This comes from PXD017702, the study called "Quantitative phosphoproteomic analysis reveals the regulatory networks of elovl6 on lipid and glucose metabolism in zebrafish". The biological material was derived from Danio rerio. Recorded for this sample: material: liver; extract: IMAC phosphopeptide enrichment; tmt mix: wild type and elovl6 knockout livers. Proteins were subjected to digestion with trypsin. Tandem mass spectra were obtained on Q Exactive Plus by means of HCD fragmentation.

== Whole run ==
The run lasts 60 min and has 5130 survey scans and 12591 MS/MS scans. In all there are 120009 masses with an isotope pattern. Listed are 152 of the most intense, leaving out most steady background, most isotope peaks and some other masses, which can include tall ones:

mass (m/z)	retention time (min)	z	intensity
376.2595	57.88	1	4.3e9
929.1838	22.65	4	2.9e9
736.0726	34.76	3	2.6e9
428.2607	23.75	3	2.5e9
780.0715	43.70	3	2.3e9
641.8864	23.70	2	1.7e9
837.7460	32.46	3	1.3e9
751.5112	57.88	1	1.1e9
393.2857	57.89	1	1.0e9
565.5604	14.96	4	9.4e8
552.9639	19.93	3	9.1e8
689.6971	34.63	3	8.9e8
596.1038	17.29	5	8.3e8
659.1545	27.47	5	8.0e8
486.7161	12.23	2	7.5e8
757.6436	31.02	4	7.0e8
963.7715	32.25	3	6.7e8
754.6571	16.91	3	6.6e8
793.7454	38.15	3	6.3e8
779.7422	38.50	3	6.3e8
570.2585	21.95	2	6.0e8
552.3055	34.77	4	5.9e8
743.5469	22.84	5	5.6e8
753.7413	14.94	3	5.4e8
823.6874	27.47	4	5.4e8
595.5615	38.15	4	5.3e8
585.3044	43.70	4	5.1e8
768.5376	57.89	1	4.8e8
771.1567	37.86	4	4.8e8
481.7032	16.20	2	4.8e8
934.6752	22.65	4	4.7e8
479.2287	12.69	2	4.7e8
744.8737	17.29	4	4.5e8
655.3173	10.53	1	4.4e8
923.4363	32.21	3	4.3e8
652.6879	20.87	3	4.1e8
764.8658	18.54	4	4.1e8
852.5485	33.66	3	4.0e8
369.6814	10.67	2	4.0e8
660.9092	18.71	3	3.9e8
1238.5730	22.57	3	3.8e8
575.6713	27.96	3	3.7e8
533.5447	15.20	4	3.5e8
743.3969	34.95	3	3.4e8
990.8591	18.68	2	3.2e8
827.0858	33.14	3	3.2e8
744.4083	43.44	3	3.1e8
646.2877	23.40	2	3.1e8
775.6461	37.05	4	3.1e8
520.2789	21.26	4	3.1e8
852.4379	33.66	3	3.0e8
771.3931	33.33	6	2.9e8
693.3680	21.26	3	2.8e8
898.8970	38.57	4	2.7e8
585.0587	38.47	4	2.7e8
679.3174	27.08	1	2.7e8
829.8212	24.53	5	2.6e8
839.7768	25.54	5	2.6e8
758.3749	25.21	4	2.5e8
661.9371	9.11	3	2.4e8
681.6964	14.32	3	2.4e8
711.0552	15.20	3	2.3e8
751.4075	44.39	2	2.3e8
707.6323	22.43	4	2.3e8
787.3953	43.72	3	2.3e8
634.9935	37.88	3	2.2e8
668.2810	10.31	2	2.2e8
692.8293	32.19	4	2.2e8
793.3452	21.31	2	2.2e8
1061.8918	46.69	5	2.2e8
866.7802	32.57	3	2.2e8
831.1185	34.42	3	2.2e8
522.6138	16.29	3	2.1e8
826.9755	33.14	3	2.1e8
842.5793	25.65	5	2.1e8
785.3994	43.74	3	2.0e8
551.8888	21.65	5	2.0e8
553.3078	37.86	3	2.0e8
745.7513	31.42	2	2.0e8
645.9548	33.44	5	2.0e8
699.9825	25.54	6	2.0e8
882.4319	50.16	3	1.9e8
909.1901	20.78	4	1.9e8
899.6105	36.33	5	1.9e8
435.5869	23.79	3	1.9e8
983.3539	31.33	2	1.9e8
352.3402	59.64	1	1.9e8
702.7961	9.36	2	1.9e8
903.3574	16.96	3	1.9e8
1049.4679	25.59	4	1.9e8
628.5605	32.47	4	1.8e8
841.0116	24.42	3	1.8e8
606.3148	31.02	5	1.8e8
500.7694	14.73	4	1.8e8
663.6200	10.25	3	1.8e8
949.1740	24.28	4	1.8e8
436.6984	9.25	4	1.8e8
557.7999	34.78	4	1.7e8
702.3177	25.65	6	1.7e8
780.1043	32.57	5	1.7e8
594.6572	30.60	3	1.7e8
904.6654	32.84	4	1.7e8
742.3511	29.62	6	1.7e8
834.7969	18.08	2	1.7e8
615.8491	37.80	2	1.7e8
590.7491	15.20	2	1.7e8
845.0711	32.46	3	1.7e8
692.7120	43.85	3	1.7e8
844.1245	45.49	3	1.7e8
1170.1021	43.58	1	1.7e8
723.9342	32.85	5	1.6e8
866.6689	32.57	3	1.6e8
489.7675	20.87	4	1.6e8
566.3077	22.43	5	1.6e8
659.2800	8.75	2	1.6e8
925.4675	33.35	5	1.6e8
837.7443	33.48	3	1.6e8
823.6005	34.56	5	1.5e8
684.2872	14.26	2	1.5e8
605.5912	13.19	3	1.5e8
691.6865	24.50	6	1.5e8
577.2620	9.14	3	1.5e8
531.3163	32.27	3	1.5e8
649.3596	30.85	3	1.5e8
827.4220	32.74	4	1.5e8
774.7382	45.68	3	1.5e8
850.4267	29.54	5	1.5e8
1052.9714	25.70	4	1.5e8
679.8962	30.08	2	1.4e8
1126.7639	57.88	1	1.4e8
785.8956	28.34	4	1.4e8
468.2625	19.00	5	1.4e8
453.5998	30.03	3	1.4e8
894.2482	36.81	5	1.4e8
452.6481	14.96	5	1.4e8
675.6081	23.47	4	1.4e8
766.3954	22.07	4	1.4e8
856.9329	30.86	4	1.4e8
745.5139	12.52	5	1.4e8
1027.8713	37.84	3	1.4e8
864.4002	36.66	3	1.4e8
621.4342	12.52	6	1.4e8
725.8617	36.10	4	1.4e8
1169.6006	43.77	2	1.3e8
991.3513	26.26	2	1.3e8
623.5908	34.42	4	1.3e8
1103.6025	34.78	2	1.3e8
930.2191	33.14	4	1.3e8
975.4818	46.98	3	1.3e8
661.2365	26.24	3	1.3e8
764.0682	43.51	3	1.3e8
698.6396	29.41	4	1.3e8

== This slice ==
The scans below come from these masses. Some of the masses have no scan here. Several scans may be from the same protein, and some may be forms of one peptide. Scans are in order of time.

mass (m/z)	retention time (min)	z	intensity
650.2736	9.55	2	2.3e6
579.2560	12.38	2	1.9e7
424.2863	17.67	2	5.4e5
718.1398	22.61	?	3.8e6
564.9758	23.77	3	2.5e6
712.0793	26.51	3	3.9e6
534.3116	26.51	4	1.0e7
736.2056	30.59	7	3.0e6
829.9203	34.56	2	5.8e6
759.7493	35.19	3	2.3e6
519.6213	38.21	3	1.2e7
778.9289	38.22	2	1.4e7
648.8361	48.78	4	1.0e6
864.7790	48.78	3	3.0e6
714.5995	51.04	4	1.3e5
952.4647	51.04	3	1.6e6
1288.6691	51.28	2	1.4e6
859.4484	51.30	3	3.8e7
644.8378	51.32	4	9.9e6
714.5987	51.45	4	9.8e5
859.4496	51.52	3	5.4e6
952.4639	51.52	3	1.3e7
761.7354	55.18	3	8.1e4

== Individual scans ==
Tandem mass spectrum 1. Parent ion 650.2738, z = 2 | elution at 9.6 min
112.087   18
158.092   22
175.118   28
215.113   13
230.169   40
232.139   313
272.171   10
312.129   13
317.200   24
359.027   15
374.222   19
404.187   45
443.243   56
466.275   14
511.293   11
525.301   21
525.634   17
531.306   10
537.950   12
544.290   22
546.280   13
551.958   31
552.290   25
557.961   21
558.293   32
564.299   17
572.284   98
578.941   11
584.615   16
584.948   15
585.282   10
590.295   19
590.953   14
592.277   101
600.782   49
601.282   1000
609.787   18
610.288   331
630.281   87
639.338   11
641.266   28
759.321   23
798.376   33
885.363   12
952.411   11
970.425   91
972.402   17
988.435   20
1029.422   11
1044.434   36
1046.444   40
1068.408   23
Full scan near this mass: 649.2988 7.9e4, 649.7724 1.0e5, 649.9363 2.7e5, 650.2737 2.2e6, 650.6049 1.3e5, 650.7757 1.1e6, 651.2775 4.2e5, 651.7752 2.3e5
Fragment assignments: y1 +R (175.118), y2 +G (232.139), y4 +GD (404.187), y6 +PE (630.281), y7 +E (759.321), b1 +[TMT6plex]-S (317.200), b2 +G (374.222), b8 (1068.408), y1-NH3 (158.092), y2-NH3 (215.113), y9-H3PO4 (885.363), b3-H3PO4 (443.243), b4-H3PO4 (572.284), b6-H3PO4 (798.376), b8-H3PO4 (970.425), p-H3PO4²⁺ (601.282), p-H2O²⁺ (641.266), R-NH3 immonium (112.087), cleaved tag (230.169)
Possible sequences:
1. [TMT6plex]-SGS[Phospho]EPEGDGR (99%)

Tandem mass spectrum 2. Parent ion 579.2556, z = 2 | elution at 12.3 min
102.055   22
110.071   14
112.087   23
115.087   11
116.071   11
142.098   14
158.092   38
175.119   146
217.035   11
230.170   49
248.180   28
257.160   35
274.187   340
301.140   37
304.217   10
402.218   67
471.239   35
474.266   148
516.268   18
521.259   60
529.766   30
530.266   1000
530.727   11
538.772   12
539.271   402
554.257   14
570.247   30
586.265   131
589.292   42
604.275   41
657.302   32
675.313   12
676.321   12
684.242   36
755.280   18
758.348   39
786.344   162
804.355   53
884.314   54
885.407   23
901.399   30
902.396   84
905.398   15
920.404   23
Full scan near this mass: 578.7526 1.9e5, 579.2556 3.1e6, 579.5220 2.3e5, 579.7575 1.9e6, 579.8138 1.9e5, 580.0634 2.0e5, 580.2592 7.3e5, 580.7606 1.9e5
Fragment assignments: y1 +R (175.119), y2 +V (274.187), y4 +AE (474.266), y5 +D (589.292), b2 +[TMT6plex]-GD (402.218), b4 +S[Phospho]D (684.242), b5 +A (755.280), b6 +E (884.314), y1-NH3 (158.092), y2-NH3 (257.160), b3-H3PO4 (471.239), b4-H3PO4 (586.265), b5-H3PO4 (657.302), b6-H3PO4 (786.344), b7-H3PO4 (885.407), p-H3PO4²⁺ (530.266), p-H2O²⁺ (570.247), E immonium (102.055), R-NH3 immonium (112.087), cleaved tag (230.170)
Possible sequences:
1. [TMT6plex]-GDS[Phospho]DAEVR (99%)

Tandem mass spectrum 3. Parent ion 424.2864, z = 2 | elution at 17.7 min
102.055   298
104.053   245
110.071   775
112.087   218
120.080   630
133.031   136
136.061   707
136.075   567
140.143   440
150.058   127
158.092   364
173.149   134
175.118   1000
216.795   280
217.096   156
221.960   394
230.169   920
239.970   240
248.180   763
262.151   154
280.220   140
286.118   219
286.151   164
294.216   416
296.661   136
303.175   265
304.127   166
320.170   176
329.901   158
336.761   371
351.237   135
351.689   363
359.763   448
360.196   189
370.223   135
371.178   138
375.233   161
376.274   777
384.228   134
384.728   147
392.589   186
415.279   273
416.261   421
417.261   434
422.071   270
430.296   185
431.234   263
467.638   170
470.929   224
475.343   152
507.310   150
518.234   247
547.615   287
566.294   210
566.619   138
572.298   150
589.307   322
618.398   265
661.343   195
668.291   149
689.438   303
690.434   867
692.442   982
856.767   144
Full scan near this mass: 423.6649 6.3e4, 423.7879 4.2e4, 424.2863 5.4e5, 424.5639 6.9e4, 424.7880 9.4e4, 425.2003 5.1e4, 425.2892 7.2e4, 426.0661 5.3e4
Fragment assignments: no ion series assigned
Possible sequences: no confident match

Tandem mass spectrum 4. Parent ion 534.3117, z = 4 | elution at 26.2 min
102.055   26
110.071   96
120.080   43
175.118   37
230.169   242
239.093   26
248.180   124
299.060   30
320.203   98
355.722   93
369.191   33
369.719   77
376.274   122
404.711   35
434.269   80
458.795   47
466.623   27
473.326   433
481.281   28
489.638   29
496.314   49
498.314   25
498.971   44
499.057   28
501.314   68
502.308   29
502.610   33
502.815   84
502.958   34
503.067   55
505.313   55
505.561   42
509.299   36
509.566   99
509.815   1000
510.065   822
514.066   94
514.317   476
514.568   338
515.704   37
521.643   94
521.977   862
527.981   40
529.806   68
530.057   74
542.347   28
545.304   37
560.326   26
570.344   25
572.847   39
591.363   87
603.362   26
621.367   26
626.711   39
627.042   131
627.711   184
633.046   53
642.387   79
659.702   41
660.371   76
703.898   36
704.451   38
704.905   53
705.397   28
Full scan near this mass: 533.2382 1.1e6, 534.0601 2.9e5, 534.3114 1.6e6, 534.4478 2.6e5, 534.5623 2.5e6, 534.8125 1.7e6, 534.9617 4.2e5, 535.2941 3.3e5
Fragment assignments: y1 +K[TMT6plex] (376.274), y2 +P (473.326), y4²⁺ +PS[Phospho] (369.191), y7²⁺ +VRP (545.304), b4²⁺ (458.795), b6²⁺ +EV (572.847), b7³⁺ +R (434.269), b8³⁺ +P (466.623), b9³⁺ +P (498.971), y3-H3PO4 (542.347), y4-H3PO4²⁺ (320.203), y7-H3PO4²⁺ (496.314), b7-NH3²⁺ (642.387), p-H3PO4⁴⁺ (509.815), p-H2O⁴⁺ (529.806), p-NH3⁴⁺ (530.057), E immonium (102.055), cleaved tag (230.169), p-H3PO4⁴⁺ isotope (510.065)
Possible sequences:
1. [TMT6plex]-TK[TMT6plex]VEEVRPPS[Phospho]PK[TMT6plex] (99%)

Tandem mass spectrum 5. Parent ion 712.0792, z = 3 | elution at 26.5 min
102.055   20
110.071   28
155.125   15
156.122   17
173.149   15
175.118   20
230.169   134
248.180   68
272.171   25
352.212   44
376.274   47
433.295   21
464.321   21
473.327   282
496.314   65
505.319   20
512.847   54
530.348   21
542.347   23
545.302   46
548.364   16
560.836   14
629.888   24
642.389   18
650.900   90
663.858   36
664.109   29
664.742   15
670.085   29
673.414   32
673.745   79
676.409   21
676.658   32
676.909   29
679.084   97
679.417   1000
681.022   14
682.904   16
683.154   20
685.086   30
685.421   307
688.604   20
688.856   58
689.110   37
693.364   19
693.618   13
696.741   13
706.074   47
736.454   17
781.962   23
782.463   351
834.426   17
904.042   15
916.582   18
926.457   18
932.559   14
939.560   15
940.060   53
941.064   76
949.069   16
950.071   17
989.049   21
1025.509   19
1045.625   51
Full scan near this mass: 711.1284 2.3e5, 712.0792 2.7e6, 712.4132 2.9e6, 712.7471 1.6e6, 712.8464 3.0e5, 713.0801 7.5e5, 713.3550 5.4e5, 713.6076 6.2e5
The same neutral mass as scan 4, at another charge and at about the same time. Shared peaks include that scan's y1, y2 and y7²⁺.
Fragment assignments: y1 +K[TMT6plex] (376.274), y2 +P (473.327), y5 +PPS[Phospho] (834.426), y7²⁺ +VR (545.302), b4 (916.582), b5 +E (1045.625), b7²⁺ +VR (650.900), y3-H3PO4 (542.347), y5-H3PO4 (736.454), y7-H3PO4²⁺ (496.314), y8-H3PO4²⁺ (560.836), b7-NH3²⁺ (642.389), b10-H3PO4²⁺ (782.463), p-H3PO4³⁺ (679.417), p-H2O³⁺ (706.074), E immonium (102.055), cleaved tag (230.169)
Possible sequences:
1. [TMT6plex]-TK[TMT6plex]VEEVRPPS[Phospho]PK[TMT6plex] (99%)

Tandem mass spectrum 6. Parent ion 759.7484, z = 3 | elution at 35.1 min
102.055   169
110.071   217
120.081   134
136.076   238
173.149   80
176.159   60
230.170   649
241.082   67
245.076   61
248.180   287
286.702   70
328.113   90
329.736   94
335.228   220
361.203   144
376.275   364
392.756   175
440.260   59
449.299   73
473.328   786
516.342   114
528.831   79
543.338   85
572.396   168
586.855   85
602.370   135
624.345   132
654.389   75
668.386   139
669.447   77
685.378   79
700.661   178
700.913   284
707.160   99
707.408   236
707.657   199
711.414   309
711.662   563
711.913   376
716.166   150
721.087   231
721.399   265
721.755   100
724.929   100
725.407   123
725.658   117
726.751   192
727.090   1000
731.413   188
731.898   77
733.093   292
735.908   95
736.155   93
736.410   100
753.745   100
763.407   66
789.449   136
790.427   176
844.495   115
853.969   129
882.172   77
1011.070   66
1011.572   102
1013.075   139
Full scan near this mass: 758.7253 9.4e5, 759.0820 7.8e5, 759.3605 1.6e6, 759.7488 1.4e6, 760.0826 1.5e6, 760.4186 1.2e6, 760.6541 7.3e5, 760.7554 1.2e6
Fragment assignments: y1 +K[TMT6plex] (376.275), y2 +P (473.328), y3 +V (572.396), y3²⁺ (286.702), y4 +P (669.447), y4²⁺ (335.228), y10²⁺ (725.407), H immonium (110.071), cleaved tag (230.170)
Possible sequences:
1. [TMT6plex]-GDNDPVMHRQDIPVPK[TMT6plex] isolated at M+1 (40%)

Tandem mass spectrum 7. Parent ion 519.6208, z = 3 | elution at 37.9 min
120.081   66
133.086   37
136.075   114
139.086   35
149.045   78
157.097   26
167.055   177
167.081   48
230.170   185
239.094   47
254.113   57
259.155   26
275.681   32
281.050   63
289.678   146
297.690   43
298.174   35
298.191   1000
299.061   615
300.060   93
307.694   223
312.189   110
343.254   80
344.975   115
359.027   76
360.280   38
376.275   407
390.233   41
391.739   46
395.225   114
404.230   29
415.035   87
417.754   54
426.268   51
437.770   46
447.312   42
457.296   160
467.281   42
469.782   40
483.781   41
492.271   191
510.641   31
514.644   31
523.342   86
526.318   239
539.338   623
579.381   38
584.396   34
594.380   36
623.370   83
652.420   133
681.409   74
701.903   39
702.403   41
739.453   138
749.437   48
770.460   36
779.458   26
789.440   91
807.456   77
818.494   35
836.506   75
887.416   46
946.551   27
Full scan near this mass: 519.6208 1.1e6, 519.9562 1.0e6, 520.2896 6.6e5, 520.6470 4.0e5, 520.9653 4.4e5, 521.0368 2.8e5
Fragment assignments: y1 +K[TMT6plex] (376.275), y2 +Y (539.338), y3 +I (652.420), y4 +S (739.453), y5 +P (836.506), y6²⁺ +P (467.281), b1 +[TMT6plex]-L (343.254), b2 +N (457.296), y5-H2O (818.494), b3-H3PO4 (526.318), b4-H3PO4 (623.370), b6-H3PO4 (807.456), b6-H2O (887.416), PSI internal (298.174), PPSI internal (395.225), Y immonium (136.075), cleaved tag (230.170)
Possible sequences:
1. [TMT6plex]-LNS[Phospho]PPSIYK[TMT6plex] (99%)

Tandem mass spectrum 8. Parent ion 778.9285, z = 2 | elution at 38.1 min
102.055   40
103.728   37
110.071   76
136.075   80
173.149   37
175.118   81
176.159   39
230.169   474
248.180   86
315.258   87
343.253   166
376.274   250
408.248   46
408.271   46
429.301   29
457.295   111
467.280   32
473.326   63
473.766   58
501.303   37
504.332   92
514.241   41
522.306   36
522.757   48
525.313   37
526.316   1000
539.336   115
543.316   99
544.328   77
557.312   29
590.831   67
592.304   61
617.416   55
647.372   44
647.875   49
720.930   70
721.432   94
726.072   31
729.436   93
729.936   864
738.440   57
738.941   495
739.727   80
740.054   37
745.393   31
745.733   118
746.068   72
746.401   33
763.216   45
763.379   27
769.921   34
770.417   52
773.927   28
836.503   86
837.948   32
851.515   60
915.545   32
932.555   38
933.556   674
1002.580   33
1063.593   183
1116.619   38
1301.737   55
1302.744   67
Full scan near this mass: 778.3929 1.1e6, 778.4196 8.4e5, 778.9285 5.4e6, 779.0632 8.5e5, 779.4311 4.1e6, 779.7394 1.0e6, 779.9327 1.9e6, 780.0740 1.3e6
The same neutral mass as scan 7, in a different charge state and at about the same time. Recurring here: scan 7's b1, b2, y1, y2, y5 and y6²⁺.
Fragment assignments: y1 +K[TMT6plex] (376.274), y2 +Y (539.336), y5 +PSI (836.503), y6 +P (933.556), y6²⁺ (467.280), b1 +[TMT6plex]-L (343.253), b2 +N (457.295), y2-NH3 (522.306), y6-H2O (915.545), y7-H3PO4 (1002.580), y8-H3PO4 (1116.619), b3-H3PO4 (526.316), a1 (315.258), a2 (429.301), p-H3PO4²⁺ (729.936), p-H2O²⁺ (769.921), p-NH3²⁺ (770.417), Y immonium (136.075), cleaved tag (230.169)
Possible sequences:
1. [TMT6plex]-LNS[Phospho]PPSIYK[TMT6plex] (99%)

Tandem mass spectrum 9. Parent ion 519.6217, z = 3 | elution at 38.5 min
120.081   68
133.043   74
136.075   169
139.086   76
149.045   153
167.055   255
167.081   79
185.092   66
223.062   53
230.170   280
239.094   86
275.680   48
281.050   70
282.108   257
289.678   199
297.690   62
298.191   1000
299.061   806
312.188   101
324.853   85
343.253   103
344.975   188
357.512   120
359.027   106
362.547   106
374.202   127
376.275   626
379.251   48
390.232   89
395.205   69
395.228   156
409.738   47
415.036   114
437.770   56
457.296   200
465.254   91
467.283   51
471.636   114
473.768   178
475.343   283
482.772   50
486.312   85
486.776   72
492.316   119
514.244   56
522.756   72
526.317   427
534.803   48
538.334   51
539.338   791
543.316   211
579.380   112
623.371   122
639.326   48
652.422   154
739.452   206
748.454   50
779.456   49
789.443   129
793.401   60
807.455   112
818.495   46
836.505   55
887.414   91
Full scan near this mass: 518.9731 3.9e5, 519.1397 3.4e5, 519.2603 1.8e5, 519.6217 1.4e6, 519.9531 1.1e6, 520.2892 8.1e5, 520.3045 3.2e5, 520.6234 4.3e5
Same neutral mass as scan 8, at another charge and at about the same time. Recurring here: that scan's b1, b2, y1, y2, y5 and y6²⁺.
Fragment assignments: y1 +K[TMT6plex] (376.275), y2 +Y (539.338), y3 +I (652.422), y4 +S (739.452), y5 +P (836.505), y6²⁺ +P (467.283), b1 +[TMT6plex]-L (343.253), b2 +N (457.296), y5-H2O (818.495), b3-H3PO4 (526.317), b4-H3PO4 (623.371), b6-H3PO4 (807.455), b6-H2O (887.414), PPSI internal (395.228), Y immonium (136.075), cleaved tag (230.170)
Possible sequences:
1. [TMT6plex]-LNS[Phospho]PPSIYK[TMT6plex] (99%)

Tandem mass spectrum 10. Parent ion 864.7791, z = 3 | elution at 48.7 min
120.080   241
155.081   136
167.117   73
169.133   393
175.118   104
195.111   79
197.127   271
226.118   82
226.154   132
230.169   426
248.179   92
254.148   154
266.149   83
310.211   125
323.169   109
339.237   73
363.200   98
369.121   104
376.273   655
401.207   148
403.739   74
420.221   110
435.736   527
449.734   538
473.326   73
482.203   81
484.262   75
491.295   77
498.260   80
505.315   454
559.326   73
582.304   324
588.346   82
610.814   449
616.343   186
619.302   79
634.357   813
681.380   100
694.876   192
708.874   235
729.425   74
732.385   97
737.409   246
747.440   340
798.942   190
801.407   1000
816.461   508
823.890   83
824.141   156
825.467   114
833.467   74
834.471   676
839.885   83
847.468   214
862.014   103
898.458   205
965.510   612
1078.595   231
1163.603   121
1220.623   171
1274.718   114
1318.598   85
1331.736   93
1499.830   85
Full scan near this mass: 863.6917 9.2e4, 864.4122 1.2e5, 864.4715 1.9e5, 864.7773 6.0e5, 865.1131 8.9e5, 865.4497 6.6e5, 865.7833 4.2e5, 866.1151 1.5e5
Fragment assignments: y1 +K[TMT6plex] (376.273), y2 +E (505.315), y3 +E (634.357), y4 +I (747.440), y5 +S (834.471), y6 +M (965.510), y7 +I (1078.595), y9 +PV (1274.718), y10 +G (1331.736), y12 +PA (1499.830), y13²⁺ +P (798.942), y14²⁺ +P (847.468), b3 +[TMT6plex]-QM[Oxidation]N (619.302), b4 +L (732.385), b10 (1318.598), y3-H2O (616.343), y4-H2O (729.425), y5-H2O (816.461), b5-H3PO4 (801.407), b6-H3PO4 (898.458), b9-H3PO4 (1163.603), b10-H3PO4 (1220.623), GP internal (155.081), PP-CO internal (167.117), PV-CO internal (169.133), PP internal (195.111), PV internal (197.127), PAG internal (226.118), GPV internal (254.148), PPA internal (266.149), PVI internal (310.211), PPAG internal (323.169), PPPA internal (363.200), PPPAG internal (420.221), cleaved tag (230.169)
Possible sequences:
1. [TMT6plex]-QM[Oxidation]NLS[Phospho]PPPAGPVIMSIEEK[TMT6plex] (99%)

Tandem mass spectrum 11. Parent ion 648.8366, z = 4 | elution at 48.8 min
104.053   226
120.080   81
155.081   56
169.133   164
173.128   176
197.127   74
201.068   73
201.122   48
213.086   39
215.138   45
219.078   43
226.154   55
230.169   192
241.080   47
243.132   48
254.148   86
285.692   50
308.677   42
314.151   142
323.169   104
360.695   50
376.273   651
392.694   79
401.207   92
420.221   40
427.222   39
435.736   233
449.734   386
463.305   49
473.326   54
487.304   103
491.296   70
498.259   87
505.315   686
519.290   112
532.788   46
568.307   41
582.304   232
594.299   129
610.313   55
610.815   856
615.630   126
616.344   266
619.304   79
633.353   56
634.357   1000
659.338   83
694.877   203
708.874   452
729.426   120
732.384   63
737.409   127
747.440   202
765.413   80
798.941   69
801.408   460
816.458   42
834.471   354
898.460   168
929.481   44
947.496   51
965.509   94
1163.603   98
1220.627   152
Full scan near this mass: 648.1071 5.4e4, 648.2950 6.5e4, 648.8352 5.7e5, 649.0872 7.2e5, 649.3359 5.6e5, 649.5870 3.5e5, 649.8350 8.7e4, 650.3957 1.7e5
Same neutral mass as scan 10, in a different charge state and at about the same time. Shared peaks include scan 10's b4, y1, y2, y3, y4, y5, y6 and y13²⁺.
Fragment assignments: y1 +K[TMT6plex] (376.273), y2 +E (505.315), y3 +E (634.357), y4 +I (747.440), y5 +S (834.471), y6 +M (965.509), y13²⁺ (798.941), b3 +[TMT6plex]-QM[Oxidation]N (619.304), b4 +L (732.384), y2-H2O (487.304), y3-H2O (616.344), y3-H2O²⁺ (308.677), y4-H2O (729.426), y5-H2O (816.458), y6-H2O (947.496), b5-H3PO4 (801.408), b6-H3PO4 (898.460), b9-H3PO4 (1163.603), b10-H3PO4 (1220.627), GP internal (155.081), PV-CO internal (169.133), SI-CO internal (173.128), PV internal (197.127), MS-H2O internal (201.068), SI internal (201.122), IE-CO internal (215.138), MS internal (219.078), IE internal (243.132), GPV internal (254.148), PPAG internal (323.169), PPPAG internal (420.221), PPAGPV internal (519.290), M immonium (104.053), cleaved tag (230.169)
Possible sequences:
1. [TMT6plex]-QM[Oxidation]NLS[Phospho]PPPAGPVIMSIEEK[TMT6plex] (99%)

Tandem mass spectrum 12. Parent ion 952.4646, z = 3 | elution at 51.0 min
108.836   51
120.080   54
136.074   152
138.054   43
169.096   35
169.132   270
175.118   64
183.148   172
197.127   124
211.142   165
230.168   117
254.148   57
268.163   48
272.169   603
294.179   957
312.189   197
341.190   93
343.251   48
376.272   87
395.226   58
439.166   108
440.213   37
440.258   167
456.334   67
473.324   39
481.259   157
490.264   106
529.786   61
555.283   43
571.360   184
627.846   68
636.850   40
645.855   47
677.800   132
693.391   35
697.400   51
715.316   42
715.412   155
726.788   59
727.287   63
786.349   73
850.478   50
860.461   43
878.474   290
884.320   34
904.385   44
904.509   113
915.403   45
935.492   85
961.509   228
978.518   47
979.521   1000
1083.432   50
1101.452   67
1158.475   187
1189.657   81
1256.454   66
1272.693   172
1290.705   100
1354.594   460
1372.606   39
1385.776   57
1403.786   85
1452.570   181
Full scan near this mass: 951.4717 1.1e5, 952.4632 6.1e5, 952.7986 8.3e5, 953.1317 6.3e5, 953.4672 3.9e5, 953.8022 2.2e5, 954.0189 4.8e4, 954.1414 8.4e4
Fragment assignments: y1 +R (175.118), y2 +P (272.169), y3 +S[Phospho] (439.166), y7 (884.320), y11 (1256.454), y13 +PV (1452.570), y13²⁺ (726.788), b1 +[TMT6plex]-L (343.251), b2 +I (456.334), b3 +N[Deamidated] (571.360), b5 +GS (715.412), b6 +Y (878.474), b7 +T (979.521), b9 +PL (1189.657), b10 +T (1290.705), b11 +L (1403.786), y3-H3PO4 (341.190), y4-H3PO4 (440.258), y5-H3PO4 (555.283), y6-H3PO4 (715.316), y7-H3PO4 (786.349), y10-H3PO4 (1101.452), y11-H3PO4 (1158.475), y13-H3PO4 (1354.594), y13-H3PO4²⁺ (677.800), b5-H2O (697.400), b6-H2O (860.461), b7-H2O (961.509), b10-H2O (1272.693), b11-H2O (1385.776), a6 (850.478), PV-CO internal (169.132), PL-CO internal (183.148), PV internal (197.127), PL internal (211.142), PVG internal (254.148), TPL-H2O internal (294.179), TPL internal (312.189), PVGGE internal (440.213), Y immonium (136.074), cleaved tag (230.168), y13²⁺ isotope (727.287)
Possible sequences:
1. [TMT6plex]-LIN[Deamidated]GSYTPLTLPVGGEEAC[Carbamidomethyl]DVS[Phospho]PR (90%)

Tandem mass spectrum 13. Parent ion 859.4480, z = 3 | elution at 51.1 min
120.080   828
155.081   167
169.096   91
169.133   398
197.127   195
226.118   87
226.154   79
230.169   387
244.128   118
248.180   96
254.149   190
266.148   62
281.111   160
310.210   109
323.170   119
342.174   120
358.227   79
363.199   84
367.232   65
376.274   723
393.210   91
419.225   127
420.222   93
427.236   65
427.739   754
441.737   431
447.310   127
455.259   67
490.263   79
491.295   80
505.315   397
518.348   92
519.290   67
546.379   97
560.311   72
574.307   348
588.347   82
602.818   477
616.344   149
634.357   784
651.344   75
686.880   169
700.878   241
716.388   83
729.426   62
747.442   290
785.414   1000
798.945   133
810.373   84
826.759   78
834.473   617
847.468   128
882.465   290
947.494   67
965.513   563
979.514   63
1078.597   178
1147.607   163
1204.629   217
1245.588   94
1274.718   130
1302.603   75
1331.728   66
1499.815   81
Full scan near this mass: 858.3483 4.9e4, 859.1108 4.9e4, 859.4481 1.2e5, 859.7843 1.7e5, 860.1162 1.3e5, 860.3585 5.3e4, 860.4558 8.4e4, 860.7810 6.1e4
Against scan 10, the neutral mass is about 15.99 Da lighter. Recurring here: that scan's y5, y6, y7, y9, y10, y12, y13²⁺ and y14²⁺. Moved by the same mass: that scan's b4 to 716.388, b10 to 1302.603.
Fragment assignments: y1 +K[TMT6plex] (376.274), y2 +E (505.315), y3 +E (634.357), y4 +I (747.442), y5 +S (834.473), y6 +M (965.513), y7 +I (1078.597), y9 +PV (1274.718), y10 +G (1331.728), y12 +PA (1499.815), y13²⁺ +P (798.945), y14²⁺ +P (847.468), b1 +[TMT6plex]-Q (358.227), b4 +MNL (716.388), b9 (1245.588), b10 +G (1302.603), y3-H2O (616.344), y4-H2O (729.426), y6-H2O (947.494), b5-H3PO4 (785.414), b6-H3PO4 (882.465), b7-H3PO4 (979.514), b9-H3PO4 (1147.607), b10-H3PO4 (1204.629), GP internal (155.081), PA internal (169.096), PV-CO internal (169.133), PV internal (197.127), PAG internal (226.118), GPV internal (254.149), PPA internal (266.148), PVI internal (310.210), PPAG internal (323.170), PPPA internal (363.199), GPVI internal (367.232), PPPAG internal (420.222), PPAGPV internal (519.290), cleaved tag (230.169)
Possible sequences:
1. [TMT6plex]-QMNLS[Phospho]PPPAGPVIMSIEEK[TMT6plex] (99%)

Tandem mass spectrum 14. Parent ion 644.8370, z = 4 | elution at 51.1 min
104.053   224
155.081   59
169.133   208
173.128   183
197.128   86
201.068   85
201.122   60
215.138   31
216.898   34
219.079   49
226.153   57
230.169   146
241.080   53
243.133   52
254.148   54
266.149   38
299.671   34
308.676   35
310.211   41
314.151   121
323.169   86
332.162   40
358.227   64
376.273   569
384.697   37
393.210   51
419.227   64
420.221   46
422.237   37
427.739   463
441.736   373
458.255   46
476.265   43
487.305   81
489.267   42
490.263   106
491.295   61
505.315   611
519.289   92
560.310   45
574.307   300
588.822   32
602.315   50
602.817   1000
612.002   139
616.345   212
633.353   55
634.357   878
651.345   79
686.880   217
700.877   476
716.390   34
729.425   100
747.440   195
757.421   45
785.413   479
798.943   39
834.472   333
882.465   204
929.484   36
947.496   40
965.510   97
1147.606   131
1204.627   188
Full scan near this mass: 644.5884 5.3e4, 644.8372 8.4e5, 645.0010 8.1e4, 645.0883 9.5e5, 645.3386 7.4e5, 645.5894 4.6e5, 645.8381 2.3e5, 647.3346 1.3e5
Same neutral mass as scan 13, in a different charge state and at about the same time. Shared peaks include that scan's b4, y1, y2, y3, y4, y5, y6 and y13²⁺.
Fragment assignments: y1 +K[TMT6plex] (376.273), y2 +E (505.315), y3 +E (634.357), y4 +I (747.440), y5 +S (834.472), y6 +M (965.510), y13²⁺ (798.943), b1 +[TMT6plex]-Q (358.227), b2 +M (489.267), b4 +NL (716.390), y2-H2O (487.305), y3-H2O (616.345), y3-H2O²⁺ (308.676), y4-H2O (729.425), y6-H2O (947.496), b5-H3PO4 (785.413), b6-H3PO4 (882.465), b9-H3PO4 (1147.606), b10-H3PO4 (1204.627), GP internal (155.081), PV-CO internal (169.133), SI-CO internal (173.128), PV internal (197.128), MS-H2O internal (201.068), SI internal (201.122), IE-CO internal (215.138), MS internal (219.079), IE internal (243.133), GPV internal (254.148), PPA internal (266.149), PVI internal (310.211), IMS-H2O internal (314.151), PPAG internal (323.169), IMS internal (332.162), PPPAG internal (420.221), PAGPV internal (422.237), PPAGPV internal (519.289), M immonium (104.053), cleaved tag (230.169)
Possible sequences:
1. [TMT6plex]-QMNLS[Phospho]PPPAGPVIMSIEEK[TMT6plex] (99%)

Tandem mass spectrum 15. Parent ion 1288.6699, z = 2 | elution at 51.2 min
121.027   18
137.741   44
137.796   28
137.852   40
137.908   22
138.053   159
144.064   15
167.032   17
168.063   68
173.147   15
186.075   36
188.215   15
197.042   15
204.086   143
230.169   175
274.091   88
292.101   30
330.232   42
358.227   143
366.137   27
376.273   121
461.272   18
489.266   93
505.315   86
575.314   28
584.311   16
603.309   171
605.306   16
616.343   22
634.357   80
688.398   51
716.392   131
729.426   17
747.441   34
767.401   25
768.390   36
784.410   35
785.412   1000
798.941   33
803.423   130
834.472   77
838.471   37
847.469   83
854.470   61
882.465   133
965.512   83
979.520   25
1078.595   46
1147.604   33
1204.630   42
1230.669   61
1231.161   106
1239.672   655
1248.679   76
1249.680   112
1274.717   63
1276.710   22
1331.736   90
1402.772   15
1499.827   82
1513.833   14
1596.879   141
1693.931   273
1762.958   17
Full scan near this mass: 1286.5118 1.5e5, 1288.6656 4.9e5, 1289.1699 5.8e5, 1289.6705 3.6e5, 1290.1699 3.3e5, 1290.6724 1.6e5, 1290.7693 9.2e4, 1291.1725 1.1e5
The same neutral mass as scan 13, in a different charge state and at about the same time. Shared peaks include scan 13's y5, y6, y7, y9, y10, y12, y13²⁺ and y14²⁺.
Fragment assignments: y1 +K[TMT6plex] (376.273), y2 +E (505.315), y3 +E (634.357), y4 +I (747.441), y5 +S (834.472), y6 +M (965.512), y7 +I (1078.595), y9 +PV (1274.717), y10 +G (1331.736), y11 +A (1402.772), y12 +P (1499.827), y13 +P (1596.879), y13²⁺ (798.941), y14 +P (1693.931), y14²⁺ (847.469), b1 +[TMT6plex]-Q (358.227), b2 +M (489.266), b3 +N (603.309), b4 +L (716.392), y3-H2O (616.343), y4-H2O (729.426), y14-H2O²⁺ (838.471), y15-H3PO4 (1762.958), b5-H3PO4 (785.412), b6-H3PO4 (882.465), b7-H3PO4 (979.520), b9-H3PO4 (1147.604), b10-H3PO4 (1204.630), b13-H3PO4 (1513.833), a1 (330.232), a2 (461.272), a3 (575.314), a4 (688.398), p-H3PO4²⁺ (1239.672), cleaved tag (230.169)
Possible sequences:
1. [TMT6plex]-QMNLS[Phospho]PPPAGPVIMSIEEK[TMT6plex] (99%)

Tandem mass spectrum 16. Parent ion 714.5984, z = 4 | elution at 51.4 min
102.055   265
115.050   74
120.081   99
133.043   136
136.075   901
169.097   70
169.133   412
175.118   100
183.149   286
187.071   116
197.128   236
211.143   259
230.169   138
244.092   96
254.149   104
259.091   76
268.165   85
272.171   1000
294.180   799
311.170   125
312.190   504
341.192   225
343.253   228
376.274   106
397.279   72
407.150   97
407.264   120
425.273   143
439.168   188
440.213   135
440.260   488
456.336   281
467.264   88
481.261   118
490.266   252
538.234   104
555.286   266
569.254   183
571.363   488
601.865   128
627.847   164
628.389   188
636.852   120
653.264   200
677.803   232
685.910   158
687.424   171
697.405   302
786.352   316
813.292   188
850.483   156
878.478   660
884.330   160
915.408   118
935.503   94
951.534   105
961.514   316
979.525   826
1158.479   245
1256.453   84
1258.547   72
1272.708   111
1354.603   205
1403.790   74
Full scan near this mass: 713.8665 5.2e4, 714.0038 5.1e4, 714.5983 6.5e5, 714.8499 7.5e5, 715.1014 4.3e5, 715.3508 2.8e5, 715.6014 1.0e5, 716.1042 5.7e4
Same neutral mass as scan 12, at another charge and at about the same time. Recurring here: that scan's b6, b7, b11, y1, y2, y3, y7 and y11.
Fragment assignments: y1 +R (175.118), y2 +P (272.171), y3 +S[Phospho] (439.168), y4 +V (538.234), y5 +D (653.264), y6 +C[Carbamidomethyl] (813.292), y6²⁺ (407.150), y7 +A (884.330), y11 (1256.453), b1 +[TMT6plex]-L (343.253), b2 +I (456.336), b3 +N[Deamidated] (571.363), b4 +G (628.389), b6 +SY (878.478), b7 +T (979.525), b11 (1403.790), y3-H3PO4 (341.192), y4-H3PO4 (440.260), y5-H3PO4 (555.286), y7-H3PO4 (786.352), y11-H3PO4 (1158.479), y13-H3PO4 (1354.603), y13-H3PO4²⁺ (677.803), b5-H2O (697.405), b7-H2O (961.514), b10-H2O (1272.708), a6 (850.483), a7 (951.534), GG internal (115.050), PV-CO internal (169.133), PL-CO internal (183.149), GE internal (187.071), PV internal (197.128), PL internal (211.143), GGE internal (244.092), PVG internal (254.149), EE internal (259.091), TPL-H2O internal (294.180), PVGG internal (311.170), TPL internal (312.190), PLTL internal (425.273), PVGGE internal (440.213), PVGGEE internal (569.254), E immonium (102.055), C(cam) immonium (133.043), Y immonium (136.075), cleaved tag (230.169)
Possible sequences:
1. [TMT6plex]-LIN[Deamidated]GSYTPLTLPVGGEEAC[Carbamidomethyl]DVS[Phospho]PR (90%)

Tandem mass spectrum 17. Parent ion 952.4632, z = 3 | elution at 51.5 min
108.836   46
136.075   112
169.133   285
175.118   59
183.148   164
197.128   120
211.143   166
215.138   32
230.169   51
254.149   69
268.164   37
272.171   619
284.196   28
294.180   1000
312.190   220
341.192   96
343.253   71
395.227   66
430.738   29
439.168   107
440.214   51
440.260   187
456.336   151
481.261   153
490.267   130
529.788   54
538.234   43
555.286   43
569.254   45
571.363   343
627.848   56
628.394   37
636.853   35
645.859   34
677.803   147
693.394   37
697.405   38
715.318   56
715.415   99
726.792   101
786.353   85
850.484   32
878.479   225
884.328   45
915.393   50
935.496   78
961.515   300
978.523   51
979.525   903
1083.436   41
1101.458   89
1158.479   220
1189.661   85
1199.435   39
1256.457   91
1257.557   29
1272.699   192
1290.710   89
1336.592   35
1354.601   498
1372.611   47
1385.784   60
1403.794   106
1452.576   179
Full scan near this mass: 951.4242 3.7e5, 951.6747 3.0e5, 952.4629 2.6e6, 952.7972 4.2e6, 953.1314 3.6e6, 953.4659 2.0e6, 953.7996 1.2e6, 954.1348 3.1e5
Same neutral mass as scan 16, in a different charge state and at about the same time. The peaks in common include that scan's b7, b11, y1, y2, y3, y4, y7 and y11.
Fragment assignments: y1 +R (175.118), y2 +P (272.171), y3 +S[Phospho] (439.168), y4 +V (538.234), y7 +AC[Carbamidomethyl]D (884.328), y10 +GEE (1199.435), y11 +G (1256.457), y13 +PV (1452.576), y13²⁺ (726.792), b1 +[TMT6plex]-L (343.253), b2 +I (456.336), b3 +N[Deamidated] (571.363), b5 +GS (715.415), b6 +Y (878.479), b7 +T (979.525), b9 +PL (1189.661), b10 +T (1290.710), b11 +L (1403.794), y3-H3PO4 (341.192), y4-H3PO4 (440.260), y5-H3PO4 (555.286), y6-H3PO4 (715.318), y7-H3PO4 (786.353), y8-H3PO4 (915.393), y10-H3PO4 (1101.458), y11-H3PO4 (1158.479), y12-H3PO4 (1257.557), y13-H3PO4 (1354.601), y13-H3PO4²⁺ (677.803), b5-H2O (697.405), b7-H2O (961.515), b10-H2O (1272.699), b11-H2O (1385.784), a6 (850.484), PV-CO internal (169.133), PL-CO internal (183.148), PV internal (197.128), PL internal (211.143), LT internal (215.138), PVG internal (254.149), TPL-H2O internal (294.180), TPL internal (312.190), PVGGE internal (440.214), PVGGEE internal (569.254), Y immonium (136.075), cleaved tag (230.169)
Possible sequences:
1. [TMT6plex]-LIN[Deamidated]GSYTPLTLPVGGEEAC[Carbamidomethyl]DVS[Phospho]PR (90%)

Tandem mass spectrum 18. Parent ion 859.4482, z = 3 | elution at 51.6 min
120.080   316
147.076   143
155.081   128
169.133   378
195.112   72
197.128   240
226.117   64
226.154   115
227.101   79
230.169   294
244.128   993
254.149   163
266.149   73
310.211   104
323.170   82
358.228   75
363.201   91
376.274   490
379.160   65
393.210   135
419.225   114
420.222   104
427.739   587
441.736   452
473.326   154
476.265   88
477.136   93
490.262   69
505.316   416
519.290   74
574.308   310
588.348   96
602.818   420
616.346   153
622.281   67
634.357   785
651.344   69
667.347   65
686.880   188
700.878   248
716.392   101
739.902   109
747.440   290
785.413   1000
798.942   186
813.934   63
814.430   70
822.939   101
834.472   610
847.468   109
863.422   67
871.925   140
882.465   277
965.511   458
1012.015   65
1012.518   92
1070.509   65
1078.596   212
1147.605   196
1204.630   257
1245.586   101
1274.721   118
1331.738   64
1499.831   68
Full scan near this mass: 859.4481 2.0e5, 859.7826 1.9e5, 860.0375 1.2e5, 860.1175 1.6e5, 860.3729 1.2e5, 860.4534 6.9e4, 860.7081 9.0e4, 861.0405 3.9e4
The same precursor as scan 13. Shared peaks include scan 13's y5, y6, y7, y9, y10, y12, y13²⁺ and y14²⁺.
Fragment assignments: y1 +K[TMT6plex] (376.274), y2 +E (505.316), y3 +E (634.357), y4 +I (747.440), y5 +S (834.472), y6 +M (965.511), y7 +I (1078.596), y9 +PV (1274.721), y10 +G (1331.738), y12 +PA (1499.831), y13²⁺ +P (798.942), y14²⁺ +P (847.468), b1 +[TMT6plex]-Q (358.228), b4 +MNL (716.392), b9 (1245.586), y3-H2O (616.346), b5-H3PO4 (785.413), b6-H3PO4 (882.465), b9-H3PO4 (1147.605), b10-H3PO4 (1204.630), GP internal (155.081), PV-CO internal (169.133), PP internal (195.112), PV internal (197.128), PAG internal (226.117), GPV internal (254.149), PPA internal (266.149), PVI internal (310.211), PPAG internal (323.170), PPPA internal (363.201), PPPAG internal (420.222), PPAGPV internal (519.290), cleaved tag (230.169)
Possible sequences:
1. [TMT6plex]-QMNLS[Phospho]PPPAGPVIMSIEEK[TMT6plex] (99%)

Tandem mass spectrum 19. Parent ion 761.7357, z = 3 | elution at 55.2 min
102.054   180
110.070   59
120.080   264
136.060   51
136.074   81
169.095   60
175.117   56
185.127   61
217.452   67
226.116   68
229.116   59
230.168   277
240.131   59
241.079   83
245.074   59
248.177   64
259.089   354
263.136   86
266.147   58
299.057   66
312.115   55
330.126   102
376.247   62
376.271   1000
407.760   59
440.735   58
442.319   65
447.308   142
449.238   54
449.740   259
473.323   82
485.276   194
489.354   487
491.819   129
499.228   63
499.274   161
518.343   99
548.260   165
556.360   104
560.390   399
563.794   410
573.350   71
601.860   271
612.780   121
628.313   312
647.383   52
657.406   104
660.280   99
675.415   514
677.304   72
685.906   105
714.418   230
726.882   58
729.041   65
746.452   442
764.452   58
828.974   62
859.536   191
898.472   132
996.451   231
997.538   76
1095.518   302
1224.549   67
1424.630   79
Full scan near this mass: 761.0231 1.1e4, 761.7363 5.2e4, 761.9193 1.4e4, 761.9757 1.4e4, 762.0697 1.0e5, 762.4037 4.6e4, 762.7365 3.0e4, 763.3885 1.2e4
Fragment assignments: y1 +K[TMT6plex] (376.271), y2 +L (489.354), y3 +A (560.390), y4 +D (675.415), y5 +A (746.452), y6 +L (859.536), b2 +[TMT6plex]-VL (442.319), b3 +N (556.360), b4 +T (657.406), b7 +GS[Phospho]D (996.451), b8 +V (1095.518), b9 +E (1224.549), b11 +EA (1424.630), b7-H3PO4 (898.472), b8-H3PO4 (997.538), AL internal (185.127), VE internal (229.116), EE-H2O internal (241.079), EE internal (259.089), EEA-H2O internal (312.115), EEA internal (330.126), E immonium (102.054), cleaved tag (230.168)
Possible sequences:
1. [TMT6plex]-VLNTGS[Phospho]DVEEALADALK[TMT6plex] (95%)

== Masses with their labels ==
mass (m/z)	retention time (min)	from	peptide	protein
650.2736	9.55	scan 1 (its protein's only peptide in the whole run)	[TMT6plex]-SGS[Phospho]EPEGDGR	bod1l1 (rests on one peptide)
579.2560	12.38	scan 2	[TMT6plex]-GDS[Phospho]DAEVR	setd1ba
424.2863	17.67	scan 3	not assigned	-
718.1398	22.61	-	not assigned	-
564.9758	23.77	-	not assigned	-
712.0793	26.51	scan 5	[TMT6plex]-TK[TMT6plex]VEEVRPPS[Phospho]PK[TMT6plex]	setd1ba
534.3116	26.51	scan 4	[TMT6plex]-TK[TMT6plex]VEEVRPPS[Phospho]PK[TMT6plex]	setd1ba
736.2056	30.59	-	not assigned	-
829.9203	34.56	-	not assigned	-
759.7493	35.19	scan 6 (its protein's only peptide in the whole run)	[TMT6plex]-GDNDPVMHRQDIPVPK[TMT6plex] isolated at M+1 (only a guess)	jcada, if the peptide is right (rests on one peptide)
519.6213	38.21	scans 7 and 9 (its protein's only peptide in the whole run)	[TMT6plex]-LNS[Phospho]PPSIYK[TMT6plex]	fndc3ba (rests on one peptide)
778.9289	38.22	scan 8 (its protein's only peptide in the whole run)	[TMT6plex]-LNS[Phospho]PPSIYK[TMT6plex]	fndc3ba (rests on one peptide)
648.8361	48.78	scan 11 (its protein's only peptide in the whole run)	[TMT6plex]-QM[Oxidation]NLS[Phospho]PPPAGPVIMSIEEK[TMT6plex]	pabpn1 (rests on one peptide)
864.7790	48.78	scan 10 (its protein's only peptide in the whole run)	[TMT6plex]-QM[Oxidation]NLS[Phospho]PPPAGPVIMSIEEK[TMT6plex]	pabpn1 (rests on one peptide)
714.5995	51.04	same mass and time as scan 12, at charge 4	[TMT6plex]-LIN[Deamidated]GSYTPLTLPVGGEEAC[Carbamidomethyl]DVS[Phospho]PR	setd1ba
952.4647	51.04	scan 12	[TMT6plex]-LIN[Deamidated]GSYTPLTLPVGGEEAC[Carbamidomethyl]DVS[Phospho]PR	setd1ba
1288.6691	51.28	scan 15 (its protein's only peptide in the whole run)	[TMT6plex]-QMNLS[Phospho]PPPAGPVIMSIEEK[TMT6plex]	pabpn1 (rests on one peptide)
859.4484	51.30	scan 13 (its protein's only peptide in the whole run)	[TMT6plex]-QMNLS[Phospho]PPPAGPVIMSIEEK[TMT6plex]	pabpn1 (rests on one peptide)
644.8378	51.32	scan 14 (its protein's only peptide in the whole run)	[TMT6plex]-QMNLS[Phospho]PPPAGPVIMSIEEK[TMT6plex]	pabpn1 (rests on one peptide)
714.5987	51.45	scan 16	[TMT6plex]-LIN[Deamidated]GSYTPLTLPVGGEEAC[Carbamidomethyl]DVS[Phospho]PR	setd1ba
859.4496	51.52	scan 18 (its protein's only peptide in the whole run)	[TMT6plex]-QMNLS[Phospho]PPPAGPVIMSIEEK[TMT6plex]	pabpn1 (rests on one peptide)
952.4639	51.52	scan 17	[TMT6plex]-LIN[Deamidated]GSYTPLTLPVGGEEAC[Carbamidomethyl]DVS[Phospho]PR	setd1ba
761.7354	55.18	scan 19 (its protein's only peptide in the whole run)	[TMT6plex]-VLNTGS[Phospho]DVEEALADALK[TMT6plex]	clasp2 (rests on one peptide)

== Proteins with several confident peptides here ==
- Scans 2, 4, 5, 12, 16 and 17: 3 peptides of Histone-lysine N-methyltransferase SETD1B-A (setd1ba, Q1LY77). These scans cover residues 227-250, 509-516 and 1129-1140 of its 1844 residues.